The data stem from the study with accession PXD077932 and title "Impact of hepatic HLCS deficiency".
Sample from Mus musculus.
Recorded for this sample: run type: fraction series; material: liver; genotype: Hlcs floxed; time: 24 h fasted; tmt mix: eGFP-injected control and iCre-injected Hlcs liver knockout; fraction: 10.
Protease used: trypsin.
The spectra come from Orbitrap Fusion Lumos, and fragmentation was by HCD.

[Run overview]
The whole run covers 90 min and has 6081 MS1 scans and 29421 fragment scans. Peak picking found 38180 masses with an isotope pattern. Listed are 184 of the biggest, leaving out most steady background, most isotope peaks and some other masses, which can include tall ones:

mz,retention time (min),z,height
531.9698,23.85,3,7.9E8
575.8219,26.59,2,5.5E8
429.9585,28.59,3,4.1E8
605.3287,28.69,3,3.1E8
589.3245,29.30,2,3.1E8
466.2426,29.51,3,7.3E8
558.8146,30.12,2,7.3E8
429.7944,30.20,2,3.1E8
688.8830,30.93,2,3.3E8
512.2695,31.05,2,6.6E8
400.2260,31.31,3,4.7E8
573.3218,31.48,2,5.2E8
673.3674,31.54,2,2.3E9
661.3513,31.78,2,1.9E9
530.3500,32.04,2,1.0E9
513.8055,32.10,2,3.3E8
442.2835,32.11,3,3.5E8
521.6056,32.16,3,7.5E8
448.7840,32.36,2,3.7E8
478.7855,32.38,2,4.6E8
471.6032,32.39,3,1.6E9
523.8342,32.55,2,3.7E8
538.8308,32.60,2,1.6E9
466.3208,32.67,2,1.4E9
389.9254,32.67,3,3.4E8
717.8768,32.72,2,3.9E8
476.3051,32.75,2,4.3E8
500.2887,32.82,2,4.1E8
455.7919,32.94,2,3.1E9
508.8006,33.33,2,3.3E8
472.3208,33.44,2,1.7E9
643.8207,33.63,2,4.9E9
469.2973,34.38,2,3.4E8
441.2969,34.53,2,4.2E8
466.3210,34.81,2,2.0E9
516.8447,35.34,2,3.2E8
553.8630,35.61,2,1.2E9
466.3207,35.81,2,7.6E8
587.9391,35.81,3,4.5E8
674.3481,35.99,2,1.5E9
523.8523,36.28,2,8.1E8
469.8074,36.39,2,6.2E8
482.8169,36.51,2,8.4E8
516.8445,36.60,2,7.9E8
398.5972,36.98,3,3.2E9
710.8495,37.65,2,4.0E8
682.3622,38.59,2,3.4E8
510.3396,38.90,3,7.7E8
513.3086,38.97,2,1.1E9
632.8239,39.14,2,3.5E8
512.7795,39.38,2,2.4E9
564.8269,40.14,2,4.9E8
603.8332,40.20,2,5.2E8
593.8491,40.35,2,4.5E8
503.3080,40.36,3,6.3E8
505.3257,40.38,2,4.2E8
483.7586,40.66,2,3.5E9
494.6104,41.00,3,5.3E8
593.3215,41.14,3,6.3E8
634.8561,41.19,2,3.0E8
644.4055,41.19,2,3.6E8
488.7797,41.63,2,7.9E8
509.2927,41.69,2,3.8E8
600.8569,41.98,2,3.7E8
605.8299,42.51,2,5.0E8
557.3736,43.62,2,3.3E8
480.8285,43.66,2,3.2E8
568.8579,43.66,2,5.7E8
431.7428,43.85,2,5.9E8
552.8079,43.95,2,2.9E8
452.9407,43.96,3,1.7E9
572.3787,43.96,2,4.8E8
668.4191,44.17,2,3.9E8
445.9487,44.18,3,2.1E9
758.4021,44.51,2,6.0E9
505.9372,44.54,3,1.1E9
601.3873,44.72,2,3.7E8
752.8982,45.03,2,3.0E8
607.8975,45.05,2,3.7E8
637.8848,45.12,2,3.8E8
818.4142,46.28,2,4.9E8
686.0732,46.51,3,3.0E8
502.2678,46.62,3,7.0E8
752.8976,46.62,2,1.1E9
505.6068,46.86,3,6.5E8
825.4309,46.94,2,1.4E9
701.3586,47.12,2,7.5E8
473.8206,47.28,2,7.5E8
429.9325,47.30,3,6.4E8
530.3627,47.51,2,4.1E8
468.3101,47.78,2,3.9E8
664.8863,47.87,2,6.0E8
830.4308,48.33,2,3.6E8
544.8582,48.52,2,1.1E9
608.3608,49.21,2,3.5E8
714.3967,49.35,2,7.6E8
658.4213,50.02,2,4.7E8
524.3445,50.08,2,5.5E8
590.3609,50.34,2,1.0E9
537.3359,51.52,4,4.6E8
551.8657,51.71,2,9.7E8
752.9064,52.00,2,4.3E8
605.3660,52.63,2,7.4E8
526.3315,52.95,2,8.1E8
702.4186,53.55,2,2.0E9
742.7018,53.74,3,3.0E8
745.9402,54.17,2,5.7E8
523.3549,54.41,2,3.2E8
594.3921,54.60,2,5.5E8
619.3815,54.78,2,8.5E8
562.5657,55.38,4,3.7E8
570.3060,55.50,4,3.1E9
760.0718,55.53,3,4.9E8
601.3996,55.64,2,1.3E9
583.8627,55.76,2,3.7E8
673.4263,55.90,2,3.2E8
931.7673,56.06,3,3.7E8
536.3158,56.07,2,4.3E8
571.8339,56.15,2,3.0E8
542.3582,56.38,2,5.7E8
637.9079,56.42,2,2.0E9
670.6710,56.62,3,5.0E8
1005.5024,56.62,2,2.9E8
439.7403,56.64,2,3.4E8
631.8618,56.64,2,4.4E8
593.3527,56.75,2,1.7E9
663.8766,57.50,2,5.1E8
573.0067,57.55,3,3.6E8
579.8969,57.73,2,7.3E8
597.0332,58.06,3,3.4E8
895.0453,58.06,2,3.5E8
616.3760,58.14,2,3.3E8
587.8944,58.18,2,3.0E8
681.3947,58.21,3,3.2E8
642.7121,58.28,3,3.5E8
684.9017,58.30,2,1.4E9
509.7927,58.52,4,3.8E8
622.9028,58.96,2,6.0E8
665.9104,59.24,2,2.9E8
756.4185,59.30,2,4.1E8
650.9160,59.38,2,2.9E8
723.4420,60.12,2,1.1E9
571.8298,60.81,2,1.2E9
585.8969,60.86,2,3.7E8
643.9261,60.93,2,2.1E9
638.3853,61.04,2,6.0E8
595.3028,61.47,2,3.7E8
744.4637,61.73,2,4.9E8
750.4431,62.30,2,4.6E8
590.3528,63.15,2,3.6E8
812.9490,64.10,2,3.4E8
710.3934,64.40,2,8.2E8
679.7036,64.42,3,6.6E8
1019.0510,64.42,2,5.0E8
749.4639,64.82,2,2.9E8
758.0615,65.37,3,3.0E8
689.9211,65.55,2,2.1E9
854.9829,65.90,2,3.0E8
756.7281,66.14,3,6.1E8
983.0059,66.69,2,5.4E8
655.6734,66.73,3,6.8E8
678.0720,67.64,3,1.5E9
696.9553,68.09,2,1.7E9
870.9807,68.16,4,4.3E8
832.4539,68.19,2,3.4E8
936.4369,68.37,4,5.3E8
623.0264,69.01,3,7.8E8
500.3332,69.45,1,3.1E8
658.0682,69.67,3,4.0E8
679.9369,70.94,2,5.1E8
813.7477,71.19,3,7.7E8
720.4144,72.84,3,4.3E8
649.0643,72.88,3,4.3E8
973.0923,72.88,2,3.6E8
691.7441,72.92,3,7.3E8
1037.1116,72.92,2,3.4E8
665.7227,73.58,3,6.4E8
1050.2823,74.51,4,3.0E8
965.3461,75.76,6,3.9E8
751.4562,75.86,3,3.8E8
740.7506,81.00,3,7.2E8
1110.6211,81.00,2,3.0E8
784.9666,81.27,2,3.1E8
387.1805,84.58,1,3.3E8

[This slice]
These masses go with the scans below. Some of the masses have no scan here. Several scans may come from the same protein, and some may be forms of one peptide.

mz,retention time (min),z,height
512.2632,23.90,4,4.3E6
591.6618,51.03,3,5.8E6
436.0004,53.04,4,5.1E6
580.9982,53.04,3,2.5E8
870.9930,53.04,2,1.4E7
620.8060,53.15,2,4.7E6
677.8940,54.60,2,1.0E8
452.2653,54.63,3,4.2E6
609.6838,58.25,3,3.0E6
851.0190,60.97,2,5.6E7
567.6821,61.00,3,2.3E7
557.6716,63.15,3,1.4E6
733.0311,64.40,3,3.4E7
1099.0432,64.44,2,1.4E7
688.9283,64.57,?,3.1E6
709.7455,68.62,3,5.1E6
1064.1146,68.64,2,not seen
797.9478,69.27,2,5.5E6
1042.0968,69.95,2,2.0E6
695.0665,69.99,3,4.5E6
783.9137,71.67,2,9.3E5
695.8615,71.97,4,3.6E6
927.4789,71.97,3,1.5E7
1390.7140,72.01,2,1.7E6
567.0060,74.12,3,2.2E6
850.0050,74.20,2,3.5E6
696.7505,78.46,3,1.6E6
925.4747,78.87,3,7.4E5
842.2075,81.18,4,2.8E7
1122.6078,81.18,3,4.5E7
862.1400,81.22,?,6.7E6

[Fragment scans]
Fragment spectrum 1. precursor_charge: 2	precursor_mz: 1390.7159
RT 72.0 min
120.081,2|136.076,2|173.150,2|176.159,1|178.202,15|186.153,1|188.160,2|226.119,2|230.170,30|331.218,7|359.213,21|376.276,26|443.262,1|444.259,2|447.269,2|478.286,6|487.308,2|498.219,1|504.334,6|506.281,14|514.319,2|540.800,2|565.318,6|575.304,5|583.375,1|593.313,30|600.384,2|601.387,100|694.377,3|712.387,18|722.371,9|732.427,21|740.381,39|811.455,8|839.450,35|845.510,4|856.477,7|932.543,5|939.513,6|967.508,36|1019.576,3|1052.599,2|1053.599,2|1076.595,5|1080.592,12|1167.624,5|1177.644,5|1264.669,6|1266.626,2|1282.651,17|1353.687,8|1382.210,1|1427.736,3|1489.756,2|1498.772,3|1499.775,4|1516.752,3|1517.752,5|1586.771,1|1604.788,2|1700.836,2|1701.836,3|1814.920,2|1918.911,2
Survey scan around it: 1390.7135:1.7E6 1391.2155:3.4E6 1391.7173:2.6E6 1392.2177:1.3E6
Assignments: {"376.276": "y1", "504.334": "y2", "601.387": "y3", "732.427": "y4", "845.510": "y5", "932.543": "y6", "1019.576": "y7", "1076.595": "y8", "1177.644": "y9", "1264.669": "y10", "1427.736": "y11", "1498.772": "y12", "1700.836": "y14", "359.213": "b1", "506.281": "b2", "593.313": "b3", "740.381": "b4", "839.450": "b5", "967.508": "b6", "1080.592": "b7", "1167.624": "b8", "1282.651": "b9", "1353.687": "b10", "1516.752": "b11", "487.308": "y2-NH3", "583.375": "y3-H2O", "575.304": "b3-H2O", "722.371": "b4-H2O", "1586.771": "b12-NH3", "331.218": "a1", "478.286": "a2", "565.318": "a3", "712.387": "a4", "811.455": "a5", "939.513": "a6", "1052.599": "a7", "1382.210": "precursor-NH3(2+)", "226.119": "int PQ", "120.081": "imm(F)", "136.076": "imm(Y)", "230.170": "intact tag", "1053.599": "a7 M+1", "1499.775": "y12 M+1", "1517.752": "b11 M+1", "1701.836": "y14 M+1"}
Peptide call: [+229.1629]-EFSFVQLSDAYSTGSSLMPQK[+229.1629]
Confidence in the match: 0.99
Alternative assignments: none
Protein: Argininosuccinate lyase (Asl, Q91YI0)

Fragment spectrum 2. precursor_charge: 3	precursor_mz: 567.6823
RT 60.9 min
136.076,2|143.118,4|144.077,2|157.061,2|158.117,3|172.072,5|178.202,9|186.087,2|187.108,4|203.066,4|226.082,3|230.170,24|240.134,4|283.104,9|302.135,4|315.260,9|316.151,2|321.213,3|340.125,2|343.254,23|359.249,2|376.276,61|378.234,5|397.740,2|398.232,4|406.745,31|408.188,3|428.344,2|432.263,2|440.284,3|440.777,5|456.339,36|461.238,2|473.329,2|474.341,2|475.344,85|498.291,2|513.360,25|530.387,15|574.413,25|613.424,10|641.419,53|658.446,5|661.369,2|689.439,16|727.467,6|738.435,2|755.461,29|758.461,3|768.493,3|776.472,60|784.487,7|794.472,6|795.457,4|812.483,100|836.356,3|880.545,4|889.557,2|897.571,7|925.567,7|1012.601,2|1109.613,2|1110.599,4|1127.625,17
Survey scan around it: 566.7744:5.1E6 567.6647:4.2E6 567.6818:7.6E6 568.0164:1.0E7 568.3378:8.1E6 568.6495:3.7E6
Assignments: {"376.276": "y1", "475.344": "y2", "574.413": "y3", "689.439": "y4", "776.472": "y5", "889.557": "y6", "343.254": "b1", "456.339": "b2", "513.360": "b3", "641.419": "b4", "755.461": "b5", "812.483": "b6", "925.567": "b7", "1012.601": "b8", "1127.625": "b9", "359.249": "y1-NH3", "758.461": "y5-H2O", "738.435": "b5-NH3", "794.472": "b6-H2O", "795.457": "b6-NH3", "1109.613": "b9-H2O", "1110.599": "b9-NH3", "315.260": "a1", "428.344": "a2", "613.424": "a4", "727.467": "a5", "784.487": "a6", "897.571": "a7", "144.077": "int NG-CO", "172.072": "int NG", "186.087": "int GQ", "203.066": "int SD", "302.135": "int SDV", "316.151": "int ISD", "230.170": "intact tag"}
Peptide call: [+229.1629]-ILGQNGISDVVK[+229.1629]
Confidence in the match: 0.99
Alternative assignments: none
Protein: L-lactate dehydrogenase A chain (Ldha, P06151)

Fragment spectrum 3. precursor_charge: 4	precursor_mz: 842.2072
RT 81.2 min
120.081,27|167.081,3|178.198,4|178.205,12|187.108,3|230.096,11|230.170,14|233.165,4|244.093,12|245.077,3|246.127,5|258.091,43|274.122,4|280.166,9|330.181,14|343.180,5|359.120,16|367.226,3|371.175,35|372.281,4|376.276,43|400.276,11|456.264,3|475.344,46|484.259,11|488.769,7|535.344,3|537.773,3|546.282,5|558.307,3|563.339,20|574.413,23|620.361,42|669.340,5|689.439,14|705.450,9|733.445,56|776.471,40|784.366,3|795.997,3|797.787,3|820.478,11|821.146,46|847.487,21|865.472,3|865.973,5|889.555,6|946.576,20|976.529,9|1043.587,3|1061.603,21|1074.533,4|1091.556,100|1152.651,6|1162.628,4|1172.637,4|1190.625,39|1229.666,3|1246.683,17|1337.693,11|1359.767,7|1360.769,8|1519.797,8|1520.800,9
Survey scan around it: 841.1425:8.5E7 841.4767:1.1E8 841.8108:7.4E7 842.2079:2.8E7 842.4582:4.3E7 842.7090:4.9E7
Compared with scan 2, this peptide measures about 1664.77 Da heavier. Shared peaks include scan 2's y1, y2, y3, y4, y5 and y6.
Assignments: {"376.276": "y1", "475.344": "y2", "574.413": "y3", "689.439": "y4", "776.471": "y5", "889.555": "y6", "946.576": "y7", "1061.603": "y8", "1246.683": "y10", "1359.767": "y11", "865.472": "y14(2+)", "400.276": "b2", "563.339": "b3", "620.361": "b4", "733.445": "b5", "847.487": "b6", "976.529": "b7", "1091.556": "b8", "1190.625": "b9", "1337.693": "b10", "1043.587": "y8-H2O", "1229.666": "y10-NH3", "1074.533": "b8-NH3", "1519.797": "b12-H2O", "372.281": "a2", "535.344": "a3", "705.450": "a5", "1162.628": "a9", "187.108": "int SV", "230.096": "int PC[+57.0215]-CO", "244.093": "int NE", "245.077": "int ED", "246.127": "int C[+57.0215]I-CO", "258.091": "int PC[+57.0215]", "274.122": "int C[+57.0215]I", "359.120": "int NED", "371.175": "int PC[+57.0215]I", "484.259": "int PC[+57.0215]IL", "669.340": "int PC[+57.0215]ILGQ", "120.081": "imm(F)", "230.170": "intact tag", "865.973": "y14(2+) M+1", "1360.769": "y11 M+1", "1520.800": "b12-H2O M+1"}
Peptide call: [+229.1629]-GLYGINEDVFLSVPC[+57.0215]ILGQN[+0.9840]GISDVVK[+229.1629]
Confidence in the match: 0.99
Alternative assignments: none
Protein: L-lactate dehydrogenase A chain (Ldha, P06151)

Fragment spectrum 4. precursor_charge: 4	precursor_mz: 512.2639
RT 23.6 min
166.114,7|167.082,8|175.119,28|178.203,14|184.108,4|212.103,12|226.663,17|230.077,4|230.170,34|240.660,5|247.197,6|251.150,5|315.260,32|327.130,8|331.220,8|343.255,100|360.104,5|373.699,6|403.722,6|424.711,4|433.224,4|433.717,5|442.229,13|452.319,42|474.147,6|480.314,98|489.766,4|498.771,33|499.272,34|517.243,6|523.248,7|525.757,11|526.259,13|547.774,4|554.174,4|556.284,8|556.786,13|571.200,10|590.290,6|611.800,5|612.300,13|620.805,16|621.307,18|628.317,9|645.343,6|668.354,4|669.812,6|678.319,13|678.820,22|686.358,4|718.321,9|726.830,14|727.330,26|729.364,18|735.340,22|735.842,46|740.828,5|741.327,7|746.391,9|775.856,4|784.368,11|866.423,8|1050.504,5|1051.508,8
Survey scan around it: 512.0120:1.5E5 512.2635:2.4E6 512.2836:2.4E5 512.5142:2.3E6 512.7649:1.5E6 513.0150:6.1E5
Assignments: {"175.119": "y1", "331.220": "y2", "166.114": "y2(2+)", "645.343": "y5", "746.391": "y6", "373.699": "y6(2+)", "442.229": "y7(2+)", "498.771": "y8(2+)", "556.284": "y9(2+)", "620.805": "y10(2+)", "678.319": "y11(2+)", "735.340": "y12(2+)", "343.255": "b1", "480.314": "b2", "240.660": "b2(2+)", "403.722": "b5(2+)", "1050.504": "b7", "525.757": "b7(2+)", "628.317": "y5-NH3", "729.364": "y6-NH3", "866.423": "y7-NH3", "433.224": "y7-H2O(2+)", "433.717": "y7-NH3(2+)", "489.766": "y8-H2O(2+)", "547.774": "y9-NH3(2+)", "611.800": "y10-H2O(2+)", "669.812": "y11-NH3(2+)", "726.830": "y12-NH3(2+)", "517.243": "b7-NH3(2+)", "315.260": "a1", "452.319": "a2", "184.108": "int PN-CO", "212.103": "int PN", "230.077": "int ND", "251.150": "int IH", "327.130": "int PND", "360.104": "int DED", "474.147": "int NDED", "571.200": "int PNDED", "230.170": "intact tag", "499.272": "y8(2+) M+1", "526.259": "b7(2+) M+1", "621.307": "y10(2+) M+1"}
Peptide call: [+229.1629]-LHPNDEDIHTANERR
Confidence in the match: 0.99
Alternative assignments: none
Protein: Argininosuccinate lyase (Asl, Q91YI0)

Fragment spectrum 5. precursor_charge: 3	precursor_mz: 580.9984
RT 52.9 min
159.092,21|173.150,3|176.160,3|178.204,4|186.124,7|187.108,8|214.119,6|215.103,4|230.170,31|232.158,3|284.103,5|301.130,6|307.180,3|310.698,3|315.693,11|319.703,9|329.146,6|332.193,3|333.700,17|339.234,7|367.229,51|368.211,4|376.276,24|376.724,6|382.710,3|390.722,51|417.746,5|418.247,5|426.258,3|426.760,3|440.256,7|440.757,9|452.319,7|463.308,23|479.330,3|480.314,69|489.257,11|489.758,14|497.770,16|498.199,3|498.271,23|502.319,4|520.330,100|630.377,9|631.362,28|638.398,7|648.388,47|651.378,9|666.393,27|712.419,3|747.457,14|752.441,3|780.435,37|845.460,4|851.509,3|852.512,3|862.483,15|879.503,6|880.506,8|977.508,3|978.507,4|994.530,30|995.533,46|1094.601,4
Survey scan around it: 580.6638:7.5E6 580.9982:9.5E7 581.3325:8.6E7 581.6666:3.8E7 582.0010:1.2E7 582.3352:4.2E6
Assignments: {"376.276": "y1", "463.308": "y2", "232.158": "y2(2+)", "520.330": "y3", "648.388": "y4", "747.457": "y5", "862.483": "y6", "367.229": "b1", "480.314": "b2", "666.393": "b3", "333.700": "b3(2+)", "780.435": "b4", "390.722": "b4(2+)", "879.503": "b5", "440.256": "b5(2+)", "994.530": "b6", "497.770": "b6(2+)", "502.319": "y3-H2O", "630.377": "y4-H2O", "631.362": "y4-NH3", "315.693": "y4-H2O(2+)", "845.460": "y6-NH3", "977.508": "b6-NH3", "489.257": "b6-NH3(2+)", "339.234": "a1", "452.319": "a2", "638.398": "a3", "752.441": "a4", "851.509": "a5", "186.124": "int NV-CO", "187.108": "int VD-CO", "214.119": "int NV", "215.103": "int VD", "301.130": "int WN", "329.146": "int NVD", "159.092": "imm(W)", "230.170": "intact tag", "852.512": "a5 M+1"}
Peptide call: [+229.1629]-HLWNVDVQGSK[+229.1629]
Confidence in the match: 0.99
Alternative assignments: none
Protein: Argininosuccinate lyase (Asl, Q91YI0)

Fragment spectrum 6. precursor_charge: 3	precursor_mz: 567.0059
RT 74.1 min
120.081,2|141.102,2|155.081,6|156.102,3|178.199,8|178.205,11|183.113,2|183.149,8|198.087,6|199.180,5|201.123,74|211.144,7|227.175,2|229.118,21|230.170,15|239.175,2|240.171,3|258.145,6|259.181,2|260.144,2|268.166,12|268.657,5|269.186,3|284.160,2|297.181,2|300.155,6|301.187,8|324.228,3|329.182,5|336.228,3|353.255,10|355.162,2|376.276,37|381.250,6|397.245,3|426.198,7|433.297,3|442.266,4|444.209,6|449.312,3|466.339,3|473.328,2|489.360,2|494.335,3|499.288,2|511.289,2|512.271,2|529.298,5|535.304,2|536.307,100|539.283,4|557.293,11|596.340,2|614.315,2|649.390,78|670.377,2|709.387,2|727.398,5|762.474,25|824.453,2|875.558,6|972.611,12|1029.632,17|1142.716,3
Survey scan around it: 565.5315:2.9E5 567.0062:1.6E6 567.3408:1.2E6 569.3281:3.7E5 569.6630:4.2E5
Assignments: {"376.276": "y1", "536.307": "y2", "268.657": "y2(2+)", "649.390": "y3", "762.474": "y4", "875.558": "y5", "972.611": "y6", "1029.632": "y7", "1142.716": "y8", "229.118": "b2", "300.155": "b3", "444.209": "b5", "557.293": "b6", "670.377": "b7", "727.398": "b8", "824.453": "b9", "260.144": "y2-NH3(2+)", "426.198": "b5-H2O", "539.283": "b6-H2O", "709.387": "b8-H2O", "201.123": "a2", "529.298": "a6", "155.081": "int GP", "183.149": "int PL-CO", "199.180": "int LI-CO", "211.144": "int PL", "227.175": "int LI", "258.145": "int SGL", "268.166": "int IGP", "324.228": "int PLI", "329.182": "int IASG", "381.250": "int LIGP", "230.170": "intact tag"}
Peptide call: DIASGLIGPLILC[+57.0215]K[+229.1629]
Confidence in the match: 0.99
Alternative assignments: none
Protein: Ceruloplasmin (Cp, Q61147)

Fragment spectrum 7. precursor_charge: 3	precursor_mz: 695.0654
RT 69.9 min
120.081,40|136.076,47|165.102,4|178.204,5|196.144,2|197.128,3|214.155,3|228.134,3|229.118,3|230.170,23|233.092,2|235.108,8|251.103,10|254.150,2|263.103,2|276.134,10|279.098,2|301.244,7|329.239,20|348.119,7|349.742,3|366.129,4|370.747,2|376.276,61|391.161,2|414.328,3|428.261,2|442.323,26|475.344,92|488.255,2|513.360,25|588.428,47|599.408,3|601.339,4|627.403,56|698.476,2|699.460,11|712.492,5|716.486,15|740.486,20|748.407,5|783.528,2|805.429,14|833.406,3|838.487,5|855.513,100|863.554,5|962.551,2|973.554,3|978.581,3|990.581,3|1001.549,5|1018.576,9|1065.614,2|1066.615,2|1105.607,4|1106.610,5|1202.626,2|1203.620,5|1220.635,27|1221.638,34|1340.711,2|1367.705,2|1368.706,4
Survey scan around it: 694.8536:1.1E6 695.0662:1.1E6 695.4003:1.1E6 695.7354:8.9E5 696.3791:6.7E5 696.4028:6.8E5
Assignments: {"376.276": "y1", "475.344": "y2", "588.428": "y3", "716.486": "y4", "863.554": "y5", "978.581": "y6", "1065.614": "y7", "329.239": "b1", "442.323": "b2", "513.360": "b3", "627.403": "b4", "740.486": "b5", "855.513": "b6", "1018.576": "b7", "1105.607": "b8", "1220.635": "b9", "1367.705": "b10", "698.476": "y4-H2O", "699.460": "y4-NH3", "838.487": "b6-NH3", "1001.549": "b7-NH3", "1202.626": "b9-H2O", "1203.620": "b9-NH3", "301.244": "a1", "414.328": "a2", "599.408": "a4", "712.492": "a5", "990.581": "a7", "228.134": "int NL", "229.118": "int LD", "233.092": "int YS-H2O", "235.108": "int DF-CO", "251.103": "int YS", "263.103": "int DF", "276.134": "int FQ", "279.098": "int DY", "348.119": "int DYS-H2O", "366.129": "int DYS", "391.161": "int DFQ", "120.081": "imm(F)", "136.076": "imm(Y)", "230.170": "intact tag", "1066.615": "y7 M+1", "1106.610": "b8 M+1", "1221.638": "b9 M+1"}
Peptide call: [+229.1629]-VIANLDYSDFQIVK[+229.1629]
Confidence in the match: 0.99
Alternative assignments: none
Protein: Acylphosphatase-1 (Acyp1, P56376)

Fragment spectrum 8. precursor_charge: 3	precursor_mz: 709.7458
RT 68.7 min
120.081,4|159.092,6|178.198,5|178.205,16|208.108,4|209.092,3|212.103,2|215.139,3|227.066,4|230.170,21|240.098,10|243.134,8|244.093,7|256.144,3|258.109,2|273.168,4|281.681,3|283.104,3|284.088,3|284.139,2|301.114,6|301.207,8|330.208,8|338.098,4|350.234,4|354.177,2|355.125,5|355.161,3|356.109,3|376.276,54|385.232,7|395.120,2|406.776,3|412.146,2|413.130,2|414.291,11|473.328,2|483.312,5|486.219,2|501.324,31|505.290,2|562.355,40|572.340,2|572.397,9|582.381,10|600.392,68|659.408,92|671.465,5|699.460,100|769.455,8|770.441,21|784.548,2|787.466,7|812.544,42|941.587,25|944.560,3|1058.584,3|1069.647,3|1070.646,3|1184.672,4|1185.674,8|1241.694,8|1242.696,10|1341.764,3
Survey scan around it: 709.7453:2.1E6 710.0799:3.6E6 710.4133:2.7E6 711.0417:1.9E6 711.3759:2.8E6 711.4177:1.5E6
Assignments: {"376.276": "y1", "562.355": "y2", "281.681": "y2(2+)", "659.408": "y3", "330.208": "y3(2+)", "787.466": "y4", "1058.584": "y7", "301.207": "b1", "414.291": "b2", "501.324": "b3", "600.392": "b4", "699.460": "b5", "812.544": "b6", "941.587": "b7", "1069.647": "b8", "1184.672": "b9", "1241.694": "b10", "273.168": "y2-NH3(2+)", "769.455": "y4-H2O", "770.441": "y4-NH3", "483.312": "b3-H2O", "582.381": "b4-H2O", "473.328": "a3", "572.397": "a4", "671.465": "a5", "784.548": "a6", "215.139": "int LE-CO", "240.098": "int EQ-H2O", "243.134": "int LE", "244.093": "int QD", "256.144": "int PW-CO", "258.109": "int EQ", "284.139": "int PW", "301.114": "int QDG", "486.219": "int LEQD", "159.092": "imm(W)", "230.170": "intact tag", "1070.646": "b8 M+1", "1242.696": "b10 M+1"}
Peptide call: [+229.1629]-ALSVVLEQDGVQPWK[+229.1629]
Confidence in the match: 0.99
Alternative assignments: none
Protein: HBS1-like protein (Hbs1l, Q69ZS7)

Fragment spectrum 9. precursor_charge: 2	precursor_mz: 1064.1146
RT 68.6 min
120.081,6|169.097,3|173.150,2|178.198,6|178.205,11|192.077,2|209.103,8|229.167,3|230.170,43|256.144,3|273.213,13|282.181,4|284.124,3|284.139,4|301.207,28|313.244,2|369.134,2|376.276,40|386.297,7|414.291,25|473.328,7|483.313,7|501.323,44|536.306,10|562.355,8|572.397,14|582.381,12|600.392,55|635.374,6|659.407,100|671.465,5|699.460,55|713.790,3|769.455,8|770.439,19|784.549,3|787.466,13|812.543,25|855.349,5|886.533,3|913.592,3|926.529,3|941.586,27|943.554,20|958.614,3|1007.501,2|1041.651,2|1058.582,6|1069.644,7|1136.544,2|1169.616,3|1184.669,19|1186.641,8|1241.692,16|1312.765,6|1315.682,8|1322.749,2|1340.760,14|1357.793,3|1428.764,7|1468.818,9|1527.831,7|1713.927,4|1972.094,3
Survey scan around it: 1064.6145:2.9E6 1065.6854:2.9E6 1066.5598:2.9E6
Same neutral mass as scan 8, in a different charge state and at about the same time. The peaks in common include that scan's b8, b9, b10, y1, y2, y3, y4 and y7.
Assignments: {"376.276": "y1", "562.355": "y2", "659.407": "y3", "787.466": "y4", "886.533": "y5", "943.554": "y6", "1058.582": "y7", "1186.641": "y8", "1315.682": "y9", "1428.764": "y10", "1527.831": "y11", "1713.927": "y13", "301.207": "b1", "414.291": "b2", "501.323": "b3", "600.392": "b4", "699.460": "b5", "812.543": "b6", "941.586": "b7", "1069.644": "b8", "1184.669": "b9", "1241.692": "b10", "1340.760": "b11", "1468.818": "b12", "769.455": "y4-H2O", "770.439": "y4-NH3", "926.529": "y6-NH3", "1169.616": "y8-NH3", "483.313": "b3-H2O", "582.381": "b4-H2O", "1322.749": "b11-H2O", "273.213": "a1", "386.297": "a2", "473.328": "a3", "572.397": "a4", "671.465": "a5", "784.549": "a6", "913.592": "a7", "1041.651": "a8", "1312.765": "a11", "256.144": "int PW-CO", "284.139": "int PW", "230.170": "intact tag"}
Peptide call: [+229.1629]-ALSVVLEQDGVQPWK[+229.1629]
Confidence in the match: 0.99
Alternative assignments: none
Protein: HBS1-like protein (Hbs1l, Q69ZS7)

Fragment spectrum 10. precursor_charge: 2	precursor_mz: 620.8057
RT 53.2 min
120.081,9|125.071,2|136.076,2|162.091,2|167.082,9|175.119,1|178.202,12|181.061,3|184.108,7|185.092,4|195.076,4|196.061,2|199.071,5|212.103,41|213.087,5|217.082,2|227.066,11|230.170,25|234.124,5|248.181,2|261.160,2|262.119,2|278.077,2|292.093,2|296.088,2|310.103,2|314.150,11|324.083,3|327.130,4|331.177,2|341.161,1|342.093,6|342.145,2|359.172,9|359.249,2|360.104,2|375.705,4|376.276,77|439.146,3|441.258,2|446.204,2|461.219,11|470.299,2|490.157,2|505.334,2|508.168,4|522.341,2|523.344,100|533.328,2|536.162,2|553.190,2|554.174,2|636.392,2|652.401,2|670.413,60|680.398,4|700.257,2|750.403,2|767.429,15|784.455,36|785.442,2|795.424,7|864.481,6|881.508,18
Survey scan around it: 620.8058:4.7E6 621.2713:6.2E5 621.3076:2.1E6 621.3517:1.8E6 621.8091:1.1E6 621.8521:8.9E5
Assignments: {"376.276": "y1", "523.344": "y2", "670.413": "y3", "784.455": "y4", "881.508": "y5", "441.258": "y5(2+)", "360.104": "b3", "359.249": "y1-NH3", "505.334": "y2-H2O", "652.401": "y3-H2O", "767.429": "y4-NH3", "864.481": "y5-NH3", "227.066": "b2-H2O", "342.093": "b3-H2O", "439.146": "b4-H2O", "553.190": "b5-H2O", "554.174": "b5-NH3", "700.257": "b6-H2O", "217.082": "a2", "184.108": "int PN-CO", "185.092": "int DP-CO", "212.103": "int PN", "213.087": "int DP", "234.124": "int NF-CO", "262.119": "int NF", "327.130": "int DPN", "359.172": "int PNF", "120.081": "imm(F)", "230.170": "intact tag"}
Peptide call: EDDPNFFK[+229.1629]
Confidence in the match: 0.99
Alternative assignments: none
Protein: Glutamate dehydrogenase 1, mitochondrial (Glud1, P26443)

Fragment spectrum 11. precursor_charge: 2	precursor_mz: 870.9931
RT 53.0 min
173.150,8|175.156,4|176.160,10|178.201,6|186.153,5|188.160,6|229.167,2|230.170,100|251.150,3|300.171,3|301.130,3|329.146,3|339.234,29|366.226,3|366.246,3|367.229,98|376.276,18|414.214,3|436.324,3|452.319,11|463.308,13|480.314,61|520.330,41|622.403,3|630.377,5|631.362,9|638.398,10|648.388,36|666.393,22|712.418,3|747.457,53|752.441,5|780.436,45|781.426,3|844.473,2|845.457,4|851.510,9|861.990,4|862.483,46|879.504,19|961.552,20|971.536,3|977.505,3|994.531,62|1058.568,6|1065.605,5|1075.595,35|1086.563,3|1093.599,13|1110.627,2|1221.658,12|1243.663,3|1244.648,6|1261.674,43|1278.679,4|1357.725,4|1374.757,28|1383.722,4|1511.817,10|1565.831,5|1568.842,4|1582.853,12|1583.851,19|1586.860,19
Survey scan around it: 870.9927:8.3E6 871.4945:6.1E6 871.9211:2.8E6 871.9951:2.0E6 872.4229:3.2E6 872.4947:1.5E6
Same neutral mass as scan 5, at another charge and at about the same time. The peaks in common include that scan's b5, b6, y1, y2, y3, y4, y5 and y6.
Assignments: {"376.276": "y1", "463.308": "y2", "520.330": "y3", "648.388": "y4", "747.457": "y5", "862.483": "y6", "961.552": "y7", "1075.595": "y8", "1261.674": "y9", "1374.757": "y10", "367.229": "b1", "480.314": "b2", "666.393": "b3", "780.436": "b4", "879.504": "b5", "994.531": "b6", "1093.599": "b7", "1221.658": "b8", "1278.679": "b9", "630.377": "y4-H2O", "631.362": "y4-NH3", "844.473": "y6-H2O", "845.457": "y6-NH3", "1058.568": "y8-NH3", "1243.663": "y9-H2O", "1244.648": "y9-NH3", "1357.725": "y10-NH3", "977.505": "b6-NH3", "339.234": "a1", "452.319": "a2", "638.398": "a3", "752.441": "a4", "851.510": "a5", "1065.605": "a7", "861.990": "precursor-H2O(2+)", "300.171": "int LW", "301.130": "int WN", "329.146": "int NVD", "414.214": "int LWN", "230.170": "intact tag"}
Peptide call: [+229.1629]-HLWNVDVQGSK[+229.1629]
Confidence in the match: 0.99
Alternative assignments: none
Protein: Argininosuccinate lyase (Asl, Q91YI0)

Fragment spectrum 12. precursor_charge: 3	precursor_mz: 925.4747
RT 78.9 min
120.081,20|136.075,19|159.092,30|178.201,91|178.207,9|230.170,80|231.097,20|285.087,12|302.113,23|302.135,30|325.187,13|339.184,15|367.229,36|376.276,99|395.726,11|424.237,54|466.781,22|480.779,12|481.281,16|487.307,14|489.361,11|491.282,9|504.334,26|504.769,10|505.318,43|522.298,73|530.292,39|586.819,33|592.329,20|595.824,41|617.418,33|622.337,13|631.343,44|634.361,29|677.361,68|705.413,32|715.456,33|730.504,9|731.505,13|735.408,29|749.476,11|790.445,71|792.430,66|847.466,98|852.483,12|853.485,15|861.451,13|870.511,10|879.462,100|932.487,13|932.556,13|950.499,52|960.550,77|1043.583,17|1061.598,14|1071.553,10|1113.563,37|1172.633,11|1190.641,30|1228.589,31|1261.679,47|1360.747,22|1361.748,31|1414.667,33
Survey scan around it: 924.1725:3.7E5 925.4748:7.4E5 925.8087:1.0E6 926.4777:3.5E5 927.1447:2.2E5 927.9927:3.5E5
Assignments: {"376.276": "y1", "505.318": "y2", "634.361": "y3", "735.408": "y4", "792.430": "y5", "879.462": "y6", "950.499": "y7", "1113.563": "y8", "1228.589": "y9", "1414.667": "y10", "367.229": "b1", "530.292": "b2", "677.361": "b3", "339.184": "b3(2+)", "790.445": "b4", "395.726": "b4(2+)", "847.466": "b5", "424.237": "b5(2+)", "960.550": "b6", "480.779": "b6(2+)", "1061.598": "b7", "1190.641": "b8", "595.824": "b8(2+)", "1261.679": "b9", "631.343": "b9(2+)", "1360.747": "b10", "487.307": "y2-H2O", "861.451": "y6-H2O", "932.487": "y7-H2O", "1043.583": "b7-H2O", "522.298": "b7-H2O(2+)", "1172.633": "b8-H2O", "586.819": "b8-H2O(2+)", "622.337": "b9-H2O(2+)", "932.556": "a6", "231.097": "int TE", "302.113": "int WD", "302.135": "int TEA", "120.081": "imm(F)", "136.075": "imm(Y)", "159.092": "imm(W)", "230.170": "intact tag", "1361.748": "b10 M+1"}
Peptide call: [+229.1629]-HYFIGITEAVWDYASGTEEK[+229.1629]
Confidence in the match: 0.99
Alternative assignments: none
Protein: Ceruloplasmin (Cp, Q61147)

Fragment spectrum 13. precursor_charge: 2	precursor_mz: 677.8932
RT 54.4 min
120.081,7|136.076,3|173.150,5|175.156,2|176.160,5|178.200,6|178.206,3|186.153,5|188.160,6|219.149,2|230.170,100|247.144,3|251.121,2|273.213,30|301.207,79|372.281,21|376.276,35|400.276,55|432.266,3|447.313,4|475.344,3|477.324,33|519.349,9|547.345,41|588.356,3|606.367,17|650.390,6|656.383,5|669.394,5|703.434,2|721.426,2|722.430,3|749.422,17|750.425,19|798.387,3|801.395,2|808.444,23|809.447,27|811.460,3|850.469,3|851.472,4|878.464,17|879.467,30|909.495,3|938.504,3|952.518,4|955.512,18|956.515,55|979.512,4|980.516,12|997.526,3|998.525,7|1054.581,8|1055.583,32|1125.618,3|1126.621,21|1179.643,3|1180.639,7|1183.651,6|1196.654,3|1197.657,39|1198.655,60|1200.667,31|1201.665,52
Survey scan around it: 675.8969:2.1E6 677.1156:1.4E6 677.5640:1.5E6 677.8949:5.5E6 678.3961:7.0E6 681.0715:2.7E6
Assignments: {"376.276": "y1", "477.324": "y2", "606.367": "y3", "808.444": "y5", "955.512": "y6", "1054.581": "y7", "301.207": "b1", "400.276": "b2", "547.345": "b3", "749.422": "b5", "878.464": "b6", "979.512": "b7", "588.356": "y3-H2O", "273.213": "a1", "372.281": "a2", "519.349": "a3", "721.426": "a5", "850.469": "a6", "219.149": "int VF-CO", "247.144": "int VF", "120.081": "imm(F)", "230.170": "intact tag"}
Peptide call: [+229.1629]-AVFMAETK[+229.1629]
Confidence in the match: 0.99
Alternative assignments: none
Protein: Argininosuccinate lyase (Asl, Q91YI0)

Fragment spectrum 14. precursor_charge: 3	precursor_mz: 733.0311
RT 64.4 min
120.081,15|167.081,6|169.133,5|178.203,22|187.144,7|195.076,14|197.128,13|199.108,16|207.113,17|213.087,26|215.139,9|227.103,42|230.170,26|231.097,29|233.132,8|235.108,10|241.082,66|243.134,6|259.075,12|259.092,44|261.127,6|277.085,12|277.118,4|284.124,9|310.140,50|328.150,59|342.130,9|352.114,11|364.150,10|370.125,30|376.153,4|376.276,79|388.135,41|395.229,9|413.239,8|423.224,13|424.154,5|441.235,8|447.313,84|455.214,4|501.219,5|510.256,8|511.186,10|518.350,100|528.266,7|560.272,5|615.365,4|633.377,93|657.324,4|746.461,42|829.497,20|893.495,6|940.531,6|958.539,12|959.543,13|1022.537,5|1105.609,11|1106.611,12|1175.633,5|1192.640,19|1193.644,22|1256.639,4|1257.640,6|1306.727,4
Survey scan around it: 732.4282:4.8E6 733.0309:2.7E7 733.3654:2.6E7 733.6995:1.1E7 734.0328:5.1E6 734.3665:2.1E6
Assignments: {"376.276": "y1", "447.313": "y2", "518.350": "y3", "633.377": "y4", "746.461": "y5", "893.495": "y6", "1022.537": "y7", "1256.639": "y9", "259.092": "b2", "388.135": "b3", "501.219": "b4", "615.365": "y4-H2O", "829.497": "y6-CH4SO", "958.539": "y7-CH4SO", "1105.609": "y8-CH4SO", "1192.640": "y9-CH4SO", "241.082": "b2-H2O", "370.125": "b3-H2O", "231.097": "a2", "187.144": "int TI-CO", "197.128": "int TI-H2O", "199.108": "int PE-CO", "207.113": "int SF-CO", "215.139": "int TI", "227.103": "int PE", "233.132": "int M[+15.9949]L-CO", "235.108": "int SF", "243.134": "int EI", "259.075": "int EM[+15.9949]-H2O", "261.127": "int M[+15.9949]L", "277.085": "int EM[+15.9949]", "277.118": "int FE", "310.140": "int PET-H2O", "328.150": "int PET", "364.150": "int SFE", "376.153": "int M[+15.9949]LD", "424.154": "int FEM[+15.9949]", "441.235": "int IPET", "511.186": "int SFEM[+15.9949]", "528.266": "int PETIS", "120.081": "imm(F)", "230.170": "intact tag", "959.543": "y7-CH4SO M+1", "1106.611": "y8-CH4SO M+1", "1193.644": "y9-CH4SO M+1", "1257.640": "y9 M+1"}
Peptide call: EEEIPETISFEM[+15.9949]LDAAK[+229.1629]
Confidence in the match: 0.99
Alternative assignments: none
Protein: Protein FAM162A (Fam162a, Q9D6U8)

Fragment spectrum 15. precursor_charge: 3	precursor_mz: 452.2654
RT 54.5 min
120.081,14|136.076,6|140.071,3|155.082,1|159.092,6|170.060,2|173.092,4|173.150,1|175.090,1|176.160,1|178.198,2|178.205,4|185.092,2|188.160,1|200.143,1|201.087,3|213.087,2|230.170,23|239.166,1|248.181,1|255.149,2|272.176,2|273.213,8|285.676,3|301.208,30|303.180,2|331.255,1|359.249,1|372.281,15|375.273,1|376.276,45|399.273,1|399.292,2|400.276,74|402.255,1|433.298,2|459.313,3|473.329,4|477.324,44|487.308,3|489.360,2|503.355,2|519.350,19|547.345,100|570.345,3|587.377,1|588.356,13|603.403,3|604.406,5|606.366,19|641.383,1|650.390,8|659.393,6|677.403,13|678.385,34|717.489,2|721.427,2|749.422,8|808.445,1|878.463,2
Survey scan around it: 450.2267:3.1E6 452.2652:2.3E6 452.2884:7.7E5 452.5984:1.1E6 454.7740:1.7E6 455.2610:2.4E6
Same neutral mass as scan 13, at another charge and at about the same time. The peaks in common include scan 13's b2, b3, b5, b6, y1, y2, y3 and y5.
Assignments: {"376.276": "y1", "477.324": "y2", "239.166": "y2(2+)", "606.366": "y3", "677.403": "y4", "808.445": "y5", "301.208": "b1", "400.276": "b2", "547.345": "b3", "678.385": "b4", "749.422": "b5", "878.463": "b6", "359.249": "y1-NH3", "459.313": "y2-H2O", "588.356": "y3-H2O", "659.393": "y4-H2O", "273.213": "a1", "372.281": "a2", "519.350": "a3", "650.390": "a4", "721.427": "a5", "173.092": "int AE-CO", "201.087": "int AE", "120.081": "imm(F)", "230.170": "intact tag"}
Peptide call: [+229.1629]-AVFMAETK[+229.1629]
Confidence in the match: 0.99
Alternative assignments: none
Protein: Argininosuccinate lyase (Asl, Q91YI0)

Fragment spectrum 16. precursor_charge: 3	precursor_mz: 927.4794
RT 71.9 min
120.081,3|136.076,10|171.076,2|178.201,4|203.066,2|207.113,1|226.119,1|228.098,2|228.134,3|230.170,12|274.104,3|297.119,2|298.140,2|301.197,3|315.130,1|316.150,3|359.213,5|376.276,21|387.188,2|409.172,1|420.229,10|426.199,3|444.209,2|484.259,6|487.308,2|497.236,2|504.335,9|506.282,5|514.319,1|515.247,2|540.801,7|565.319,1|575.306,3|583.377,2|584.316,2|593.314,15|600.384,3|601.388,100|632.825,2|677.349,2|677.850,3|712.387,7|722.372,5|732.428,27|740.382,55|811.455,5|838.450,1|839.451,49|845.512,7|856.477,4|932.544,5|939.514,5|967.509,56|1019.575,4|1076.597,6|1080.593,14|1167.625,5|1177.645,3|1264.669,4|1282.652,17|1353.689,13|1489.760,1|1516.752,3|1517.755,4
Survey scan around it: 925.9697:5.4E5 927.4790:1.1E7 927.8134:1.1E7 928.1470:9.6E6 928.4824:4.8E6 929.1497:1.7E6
The same neutral mass as scan 1, at another charge and at about the same time. Shared peaks include that scan's y3, y4, y5, y6, y7, y8, y9 and y10.
Assignments: {"376.276": "y1", "504.335": "y2", "601.388": "y3", "301.197": "y3(2+)", "732.428": "y4", "845.512": "y5", "932.544": "y6", "1019.575": "y7", "1076.597": "y8", "1177.645": "y9", "1264.669": "y10", "359.213": "b1", "506.282": "b2", "593.314": "b3", "740.382": "b4", "839.451": "b5", "967.509": "b6", "1080.593": "b7", "1167.625": "b8", "1282.652": "b9", "1353.689": "b10", "1516.752": "b11", "487.308": "y2-NH3", "583.377": "y3-H2O", "575.306": "b3-H2O", "722.372": "b4-H2O", "565.319": "a3", "712.387": "a4", "811.455": "a5", "939.514": "a6", "203.066": "int SD", "226.119": "int PQ", "228.134": "int VQ", "274.104": "int SDA", "298.140": "int LSD-H2O", "316.150": "int LSD", "387.188": "int LSDA", "409.172": "int YSTG", "444.209": "int QLSD", "120.081": "imm(F)", "136.076": "imm(Y)", "230.170": "intact tag", "1517.755": "b11 M+1"}
Peptide call: [+229.1629]-EFSFVQLSDAYSTGSSLMPQK[+229.1629]
Confidence in the match: 0.99
Alternative assignments: none
Protein: Argininosuccinate lyase (Asl, Q91YI0)

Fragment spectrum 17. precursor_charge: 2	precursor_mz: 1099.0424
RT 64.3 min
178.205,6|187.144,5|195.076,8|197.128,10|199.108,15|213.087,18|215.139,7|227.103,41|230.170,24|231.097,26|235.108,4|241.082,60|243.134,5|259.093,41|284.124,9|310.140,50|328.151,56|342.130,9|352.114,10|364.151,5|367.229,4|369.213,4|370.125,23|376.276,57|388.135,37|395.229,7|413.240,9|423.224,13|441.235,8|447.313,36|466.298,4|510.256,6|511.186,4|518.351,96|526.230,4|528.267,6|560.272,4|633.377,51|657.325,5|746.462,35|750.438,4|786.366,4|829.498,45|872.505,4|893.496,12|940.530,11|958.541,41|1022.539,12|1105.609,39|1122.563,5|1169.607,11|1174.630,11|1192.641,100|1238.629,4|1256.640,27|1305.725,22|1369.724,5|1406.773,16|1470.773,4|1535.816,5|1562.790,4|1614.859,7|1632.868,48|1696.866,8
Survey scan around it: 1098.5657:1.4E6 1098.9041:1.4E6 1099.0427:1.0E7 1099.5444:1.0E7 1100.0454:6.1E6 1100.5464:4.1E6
Same neutral mass as scan 14, in a different charge state and at about the same time. The peaks in common include that scan's y1, y2, y3, y4, y5, y6, y7 and y9.
Assignments: {"376.276": "y1", "447.313": "y2", "518.351": "y3", "633.377": "y4", "746.462": "y5", "893.496": "y6", "1022.539": "y7", "1169.607": "y8", "1256.640": "y9", "1369.724": "y10", "1470.773": "y11", "1696.866": "y13", "259.093": "b2", "388.135": "b3", "829.498": "y6-CH4SO", "958.541": "y7-CH4SO", "1105.609": "y8-CH4SO", "1192.641": "y9-CH4SO", "1238.629": "y9-H2O", "1305.725": "y10-CH4SO", "1406.773": "y11-CH4SO", "1535.816": "y12-CH4SO", "1632.868": "y13-CH4SO", "241.082": "b2-H2O", "370.125": "b3-H2O", "231.097": "a2", "187.144": "int TI-CO", "197.128": "int TI-H2O", "199.108": "int PE-CO", "215.139": "int TI", "227.103": "int PE", "235.108": "int SF", "243.134": "int EI", "310.140": "int PET-H2O", "328.151": "int PET", "364.151": "int SFE", "441.235": "int IPET", "511.186": "int SFEM[+15.9949]", "528.267": "int PETIS", "230.170": "intact tag"}
Peptide call: EEEIPETISFEM[+15.9949]LDAAK[+229.1629]
Confidence in the match: 0.99
Alternative assignments: none
Protein: Protein FAM162A (Fam162a, Q9D6U8)

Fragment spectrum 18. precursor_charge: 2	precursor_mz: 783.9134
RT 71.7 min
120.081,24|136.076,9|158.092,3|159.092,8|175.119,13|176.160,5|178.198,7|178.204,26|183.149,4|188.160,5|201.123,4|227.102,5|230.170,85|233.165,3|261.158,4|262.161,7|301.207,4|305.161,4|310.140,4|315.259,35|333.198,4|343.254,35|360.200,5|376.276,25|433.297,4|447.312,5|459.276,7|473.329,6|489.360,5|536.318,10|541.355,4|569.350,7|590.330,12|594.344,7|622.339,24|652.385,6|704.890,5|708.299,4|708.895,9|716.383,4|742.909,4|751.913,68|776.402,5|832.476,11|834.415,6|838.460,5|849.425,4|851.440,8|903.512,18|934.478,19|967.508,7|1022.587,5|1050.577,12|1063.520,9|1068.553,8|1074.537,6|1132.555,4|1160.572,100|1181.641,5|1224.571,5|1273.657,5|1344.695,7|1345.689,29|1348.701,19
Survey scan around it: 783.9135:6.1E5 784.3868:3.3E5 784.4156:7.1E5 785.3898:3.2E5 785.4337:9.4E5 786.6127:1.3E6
Assignments: {"175.119": "y1", "536.318": "y4", "851.440": "y6", "1224.571": "y9", "343.254": "b1", "569.350": "b3", "716.383": "b4", "1132.555": "b7", "158.092": "y1-NH3", "305.161": "y2-NH3", "834.415": "y6-NH3", "934.478": "y7-CH4SO", "1063.520": "y8-CH4SO", "1160.572": "y9-CH4SO", "652.385": "b4-CH4SO", "838.460": "b5-CH4SO", "967.508": "b6-CH4SO", "1068.553": "b7-CH4SO", "1181.641": "b8-CH4SO", "315.259": "a1", "541.355": "a3", "751.913": "precursor-CH4SO(2+)", "120.081": "imm(F)", "159.092": "imm(W)", "230.170": "intact tag"}
Peptide call: [+229.1629]-LPEM[+15.9949]WETLFR
Confidence in the match: 0.99
Alternative assignments: none
Protein: Proteasome adapter and scaffold protein ECM29 (Ecpas, Q6PDI5)

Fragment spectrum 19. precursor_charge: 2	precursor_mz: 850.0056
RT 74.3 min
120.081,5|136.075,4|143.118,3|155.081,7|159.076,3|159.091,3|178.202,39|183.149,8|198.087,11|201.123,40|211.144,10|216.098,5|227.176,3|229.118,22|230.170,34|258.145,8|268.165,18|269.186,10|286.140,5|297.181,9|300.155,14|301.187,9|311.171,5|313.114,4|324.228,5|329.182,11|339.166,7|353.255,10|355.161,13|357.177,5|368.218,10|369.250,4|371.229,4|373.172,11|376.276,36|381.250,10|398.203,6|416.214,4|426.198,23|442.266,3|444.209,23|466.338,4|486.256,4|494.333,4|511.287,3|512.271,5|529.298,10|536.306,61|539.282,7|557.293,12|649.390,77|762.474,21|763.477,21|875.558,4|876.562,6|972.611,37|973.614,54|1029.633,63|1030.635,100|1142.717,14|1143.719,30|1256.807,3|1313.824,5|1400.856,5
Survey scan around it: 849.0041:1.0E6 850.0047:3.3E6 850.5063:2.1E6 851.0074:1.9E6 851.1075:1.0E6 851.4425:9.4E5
The same neutral mass as scan 6, in a different charge state and at about the same time. Shared peaks include scan 6's y1, y2, y3, y4, y5, y6, y7 and y8.
Assignments: {"376.276": "y1", "536.306": "y2", "649.390": "y3", "762.474": "y4", "875.558": "y5", "972.611": "y6", "1029.633": "y7", "1142.717": "y8", "229.118": "b2", "300.155": "b3", "444.209": "b5", "557.293": "b6", "426.198": "b5-H2O", "539.282": "b6-H2O", "201.123": "a2", "416.214": "a5", "529.298": "a6", "155.081": "int GP", "159.076": "int AS", "183.149": "int PL-CO", "198.087": "int ASG-H2O", "211.144": "int PL", "216.098": "int ASG", "227.176": "int LI", "258.145": "int SGL", "268.165": "int IGP", "324.228": "int PLI", "329.182": "int IASG", "371.229": "int SGLI", "381.250": "int LIGP", "230.170": "intact tag"}
Peptide call: DIASGLIGPLILC[+57.0215]K[+229.1629]
Confidence in the match: 0.90
Alternative assignments: none
Protein: Ceruloplasmin (Cp, Q61147)

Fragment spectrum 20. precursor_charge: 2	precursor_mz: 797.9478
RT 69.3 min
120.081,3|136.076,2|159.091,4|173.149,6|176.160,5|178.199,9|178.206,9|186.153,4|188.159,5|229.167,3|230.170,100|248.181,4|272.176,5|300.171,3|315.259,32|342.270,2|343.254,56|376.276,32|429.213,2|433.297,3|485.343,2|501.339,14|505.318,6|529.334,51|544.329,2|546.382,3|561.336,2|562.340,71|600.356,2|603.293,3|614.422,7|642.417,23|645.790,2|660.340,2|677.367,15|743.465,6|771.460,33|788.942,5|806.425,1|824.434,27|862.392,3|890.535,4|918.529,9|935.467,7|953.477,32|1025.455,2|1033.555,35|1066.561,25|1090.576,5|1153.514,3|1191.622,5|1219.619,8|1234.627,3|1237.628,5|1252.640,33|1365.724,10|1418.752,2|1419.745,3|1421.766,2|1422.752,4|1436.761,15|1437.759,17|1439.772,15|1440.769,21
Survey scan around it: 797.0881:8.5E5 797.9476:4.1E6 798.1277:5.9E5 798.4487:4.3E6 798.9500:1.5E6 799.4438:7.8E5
Assignments: {"376.276": "y1", "505.318": "y2", "562.340": "y3", "677.367": "y4", "824.434": "y5", "953.477": "y6", "1066.561": "y7", "1252.640": "y8", "343.254": "b1", "529.334": "b2", "642.417": "b3", "771.460": "b4", "918.529": "b5", "1033.555": "b6", "1090.576": "b7", "1219.619": "b8", "544.329": "y3-H2O", "660.340": "y4-NH3", "806.425": "y5-H2O", "935.467": "y6-H2O", "1234.627": "y8-H2O", "315.259": "a1", "501.339": "a2", "614.422": "a3", "743.465": "a4", "890.535": "a5", "1191.622": "a8", "788.942": "precursor-H2O(2+)", "272.176": "int WI-CO", "300.171": "int WI", "429.213": "int WIE", "120.081": "imm(F)", "159.091": "imm(W)", "230.170": "intact tag"}
Peptide call: [+229.1629]-LWIEFDGEK[+229.1629]
Confidence in the match: 0.99
Alternative assignments: none
Protein: E3 ubiquitin-protein ligase NEDD4 (Nedd4, P46935)

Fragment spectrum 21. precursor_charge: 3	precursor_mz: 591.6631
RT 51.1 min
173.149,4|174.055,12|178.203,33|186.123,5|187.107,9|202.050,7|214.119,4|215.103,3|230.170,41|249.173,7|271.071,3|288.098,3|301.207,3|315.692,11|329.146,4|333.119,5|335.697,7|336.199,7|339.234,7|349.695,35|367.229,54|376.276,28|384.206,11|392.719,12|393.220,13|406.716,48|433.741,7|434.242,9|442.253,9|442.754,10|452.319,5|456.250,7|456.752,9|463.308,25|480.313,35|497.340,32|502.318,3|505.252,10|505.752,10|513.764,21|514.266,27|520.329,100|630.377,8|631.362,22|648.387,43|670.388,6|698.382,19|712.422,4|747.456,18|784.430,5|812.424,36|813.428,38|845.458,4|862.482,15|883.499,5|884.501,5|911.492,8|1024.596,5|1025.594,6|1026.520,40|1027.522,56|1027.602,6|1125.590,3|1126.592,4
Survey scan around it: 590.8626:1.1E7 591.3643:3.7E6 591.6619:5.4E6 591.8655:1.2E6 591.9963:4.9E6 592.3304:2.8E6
Compared with scan 5, the neutral mass is about 31.99 Da heavier. Recurring here: scan 5's b1, b2, y1, y2, y3, y4, y5 and y6. Moved by the same mass, divided by the ion's charge: that scan's b3 to 698.382, b3(2+) to 349.695, b4 to 812.424, b4(2+) to 406.716, b5 to 911.492.
Assignments: {"376.276": "y1", "463.308": "y2", "520.329": "y3", "648.387": "y4", "747.456": "y5", "862.482": "y6", "367.229": "b1", "480.313": "b2", "698.382": "b3", "349.695": "b3(2+)", "812.424": "b4", "406.716": "b4(2+)", "911.492": "b5", "456.250": "b5(2+)", "1026.520": "b6", "513.764": "b6(2+)", "1125.590": "b7", "502.318": "y3-H2O", "630.377": "y4-H2O", "631.362": "y4-NH3", "315.692": "y4-H2O(2+)", "845.458": "y6-NH3", "505.252": "b6-NH3(2+)", "339.234": "a1", "452.319": "a2", "670.388": "a3", "784.430": "a4", "883.499": "a5", "186.123": "int NV-CO", "187.107": "int VD-CO", "214.119": "int NV", "215.103": "int VD", "329.146": "int NVD", "333.119": "int W[+31.9898]N", "230.170": "intact tag", "505.752": "b6-NH3(2+) M+1", "514.266": "b6(2+) M+1", "813.428": "b4 M+1", "1126.592": "b7 M+1"}
Peptide call: [+229.1629]-HLW[+31.9898]NVDVQGSK[+229.1629]
Confidence in the match: 0.90
Alternative assignments: none
Protein: Argininosuccinate lyase (Asl, Q91YI0)

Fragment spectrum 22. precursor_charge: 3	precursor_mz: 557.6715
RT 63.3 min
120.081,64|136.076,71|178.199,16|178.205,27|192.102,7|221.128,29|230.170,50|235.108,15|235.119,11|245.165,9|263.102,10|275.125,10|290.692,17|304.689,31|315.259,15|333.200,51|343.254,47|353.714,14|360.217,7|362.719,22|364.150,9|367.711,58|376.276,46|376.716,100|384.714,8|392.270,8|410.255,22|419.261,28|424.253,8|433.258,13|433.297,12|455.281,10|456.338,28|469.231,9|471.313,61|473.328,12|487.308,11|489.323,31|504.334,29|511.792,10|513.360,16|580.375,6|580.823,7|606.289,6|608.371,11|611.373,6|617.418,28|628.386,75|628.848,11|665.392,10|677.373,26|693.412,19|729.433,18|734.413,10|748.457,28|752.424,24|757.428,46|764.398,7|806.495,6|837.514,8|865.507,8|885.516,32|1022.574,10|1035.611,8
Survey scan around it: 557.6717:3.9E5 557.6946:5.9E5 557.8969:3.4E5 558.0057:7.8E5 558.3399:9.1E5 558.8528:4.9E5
Assignments: {"376.276": "y1", "489.323": "y2", "245.165": "y2(2+)", "693.412": "y4", "806.495": "y5", "343.254": "b1", "471.313": "b2", "608.371": "b3", "304.689": "b3(2+)", "665.392": "b4", "333.200": "b4(2+)", "752.424": "b5", "376.716": "b5(2+)", "865.507": "b6", "433.258": "b6(2+)", "1035.611": "b8", "734.413": "b5-H2O", "367.711": "b5-H2O(2+)", "424.253": "b6-H2O(2+)", "315.259": "a1", "580.375": "a3", "837.514": "a6", "120.081": "imm(F)", "230.170": "intact tag"}
Peptide call: [+229.1629]-LQHGSILGFP[+15.9949]K[+229.1629]
Confidence in the match: 0.90
Alternative assignments: none
Protein: Glutamate dehydrogenase 1, mitochondrial (Glud1, P26443)

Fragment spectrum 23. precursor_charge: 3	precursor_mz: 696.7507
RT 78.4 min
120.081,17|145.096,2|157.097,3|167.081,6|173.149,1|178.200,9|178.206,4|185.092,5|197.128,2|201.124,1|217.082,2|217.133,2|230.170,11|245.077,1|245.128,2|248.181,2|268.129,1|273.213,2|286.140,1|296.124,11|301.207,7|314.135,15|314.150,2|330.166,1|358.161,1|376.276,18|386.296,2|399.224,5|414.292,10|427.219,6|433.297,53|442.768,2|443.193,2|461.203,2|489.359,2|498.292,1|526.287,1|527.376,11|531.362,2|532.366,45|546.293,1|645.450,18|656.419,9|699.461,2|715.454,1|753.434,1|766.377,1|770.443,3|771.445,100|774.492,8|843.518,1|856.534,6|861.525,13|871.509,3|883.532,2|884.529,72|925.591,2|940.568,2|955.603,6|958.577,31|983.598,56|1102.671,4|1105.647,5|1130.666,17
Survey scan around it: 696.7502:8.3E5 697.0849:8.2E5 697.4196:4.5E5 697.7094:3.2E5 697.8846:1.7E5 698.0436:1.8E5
Assignments: {"376.276": "y1", "433.297": "y2", "532.366": "y3", "645.450": "y4", "774.492": "y5", "861.525": "y6", "958.577": "y7", "1105.647": "y8", "301.207": "b1", "414.292": "b2", "527.376": "b3", "656.419": "b4", "771.445": "b5", "884.529": "b6", "983.598": "b7", "1130.666": "b8", "843.518": "y6-H2O", "940.568": "y7-H2O", "753.434": "b5-H2O", "273.213": "a1", "386.296": "a2", "856.534": "a6", "955.603": "a7", "1102.671": "a8", "157.097": "int VG", "167.081": "int PS-H2O", "185.092": "int PS", "217.082": "int SE", "217.133": "int FP-CO", "245.077": "int ED", "245.128": "int FP", "296.124": "int PSE-H2O", "314.135": "int PSE", "330.166": "int SEI", "358.161": "int LED", "399.224": "int EIVG", "427.219": "int PSEI", "461.203": "int FPSE", "526.287": "int PSEIV", "120.081": "imm(F)", "230.170": "intact tag"}
Peptide call: [+229.1629]-AILEDLVFPSEIVGK[+229.1629]
Confidence in the match: 0.99
Alternative assignments: none
Protein: Small ribosomal subunit protein eS7 (Rps7, P62082)

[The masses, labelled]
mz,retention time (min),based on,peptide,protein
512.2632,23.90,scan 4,[+229.1629]-LHPNDEDIHTANERR,Asl
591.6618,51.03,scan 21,[+229.1629]-HLW[+31.9898]NVDVQGSK[+229.1629],Asl
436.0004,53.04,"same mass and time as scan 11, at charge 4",[+229.1629]-HLWNVDVQGSK[+229.1629],Asl
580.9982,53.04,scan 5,[+229.1629]-HLWNVDVQGSK[+229.1629],Asl
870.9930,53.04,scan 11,[+229.1629]-HLWNVDVQGSK[+229.1629],Asl
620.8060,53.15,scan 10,EDDPNFFK[+229.1629],Glud1
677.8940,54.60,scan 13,[+229.1629]-AVFMAETK[+229.1629],Asl
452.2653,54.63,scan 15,[+229.1629]-AVFMAETK[+229.1629],Asl
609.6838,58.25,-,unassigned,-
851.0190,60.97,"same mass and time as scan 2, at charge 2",[+229.1629]-ILGQNGISDVVK[+229.1629],Ldha
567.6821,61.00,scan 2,[+229.1629]-ILGQNGISDVVK[+229.1629],Ldha
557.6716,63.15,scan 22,[+229.1629]-LQHGSILGFP[+15.9949]K[+229.1629],Glud1
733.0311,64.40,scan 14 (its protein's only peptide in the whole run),EEEIPETISFEM[+15.9949]LDAAK[+229.1629],Fam162a (rests on one peptide)
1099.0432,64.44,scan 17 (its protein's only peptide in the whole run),EEEIPETISFEM[+15.9949]LDAAK[+229.1629],Fam162a (rests on one peptide)
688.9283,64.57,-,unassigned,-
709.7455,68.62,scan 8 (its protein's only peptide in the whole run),[+229.1629]-ALSVVLEQDGVQPWK[+229.1629],Hbs1l (rests on one peptide)
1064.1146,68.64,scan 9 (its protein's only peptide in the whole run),[+229.1629]-ALSVVLEQDGVQPWK[+229.1629],Hbs1l (rests on one peptide)
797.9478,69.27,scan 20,[+229.1629]-LWIEFDGEK[+229.1629],Nedd4
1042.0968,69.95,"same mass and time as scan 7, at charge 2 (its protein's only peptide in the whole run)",[+229.1629]-VIANLDYSDFQIVK[+229.1629],Acyp1 (rests on one peptide)
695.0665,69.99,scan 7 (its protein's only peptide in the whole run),[+229.1629]-VIANLDYSDFQIVK[+229.1629],Acyp1 (rests on one peptide)
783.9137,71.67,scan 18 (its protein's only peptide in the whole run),[+229.1629]-LPEM[+15.9949]WETLFR,Ecpas (rests on one peptide)
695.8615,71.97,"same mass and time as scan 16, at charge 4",[+229.1629]-EFSFVQLSDAYSTGSSLMPQK[+229.1629],Asl
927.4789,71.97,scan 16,[+229.1629]-EFSFVQLSDAYSTGSSLMPQK[+229.1629],Asl
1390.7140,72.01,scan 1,[+229.1629]-EFSFVQLSDAYSTGSSLMPQK[+229.1629],Asl
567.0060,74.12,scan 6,DIASGLIGPLILC[+57.0215]K[+229.1629],Cp
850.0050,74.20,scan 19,DIASGLIGPLILC[+57.0215]K[+229.1629],Cp
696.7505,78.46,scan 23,[+229.1629]-AILEDLVFPSEIVGK[+229.1629],Rps7
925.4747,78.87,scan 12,[+229.1629]-HYFIGITEAVWDYASGTEEK[+229.1629],Cp
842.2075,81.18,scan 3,[+229.1629]-GLYGINEDVFLSVPC[+57.0215]ILGQN[+0.9840]GISDVVK[+229.1629],Ldha
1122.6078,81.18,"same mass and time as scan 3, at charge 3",[+229.1629]-GLYGINEDVFLSVPC[+57.0215]ILGQN[+0.9840]GISDVVK[+229.1629],Ldha
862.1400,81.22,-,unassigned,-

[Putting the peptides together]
- Scans 1, 4, 5, 11, 13, 15, 16 and 21: 4 peptides of Argininosuccinate lyase (Asl, Q91YI0). These scans cover residues 33-43, 81-95, 267-287 and 394-401 of its 464 residues.
- Scans 2 and 3: 2 peptides of L-lactate dehydrogenase A chain (Ldha, P06151). These scans cover residues 279-305 of its 332 residues.
- Scans 6, 12 and 19: 2 peptides of Ceruloplasmin (Cp, Q61147). These scans cover residues 23-42 and 187-200 of its 1061 residues.
- Scans 10 and 22: 2 peptides of Glutamate dehydrogenase 1, mitochondrial (Glud1, P26443). These scans cover residues 61-68 and 353-363 of its 558 residues.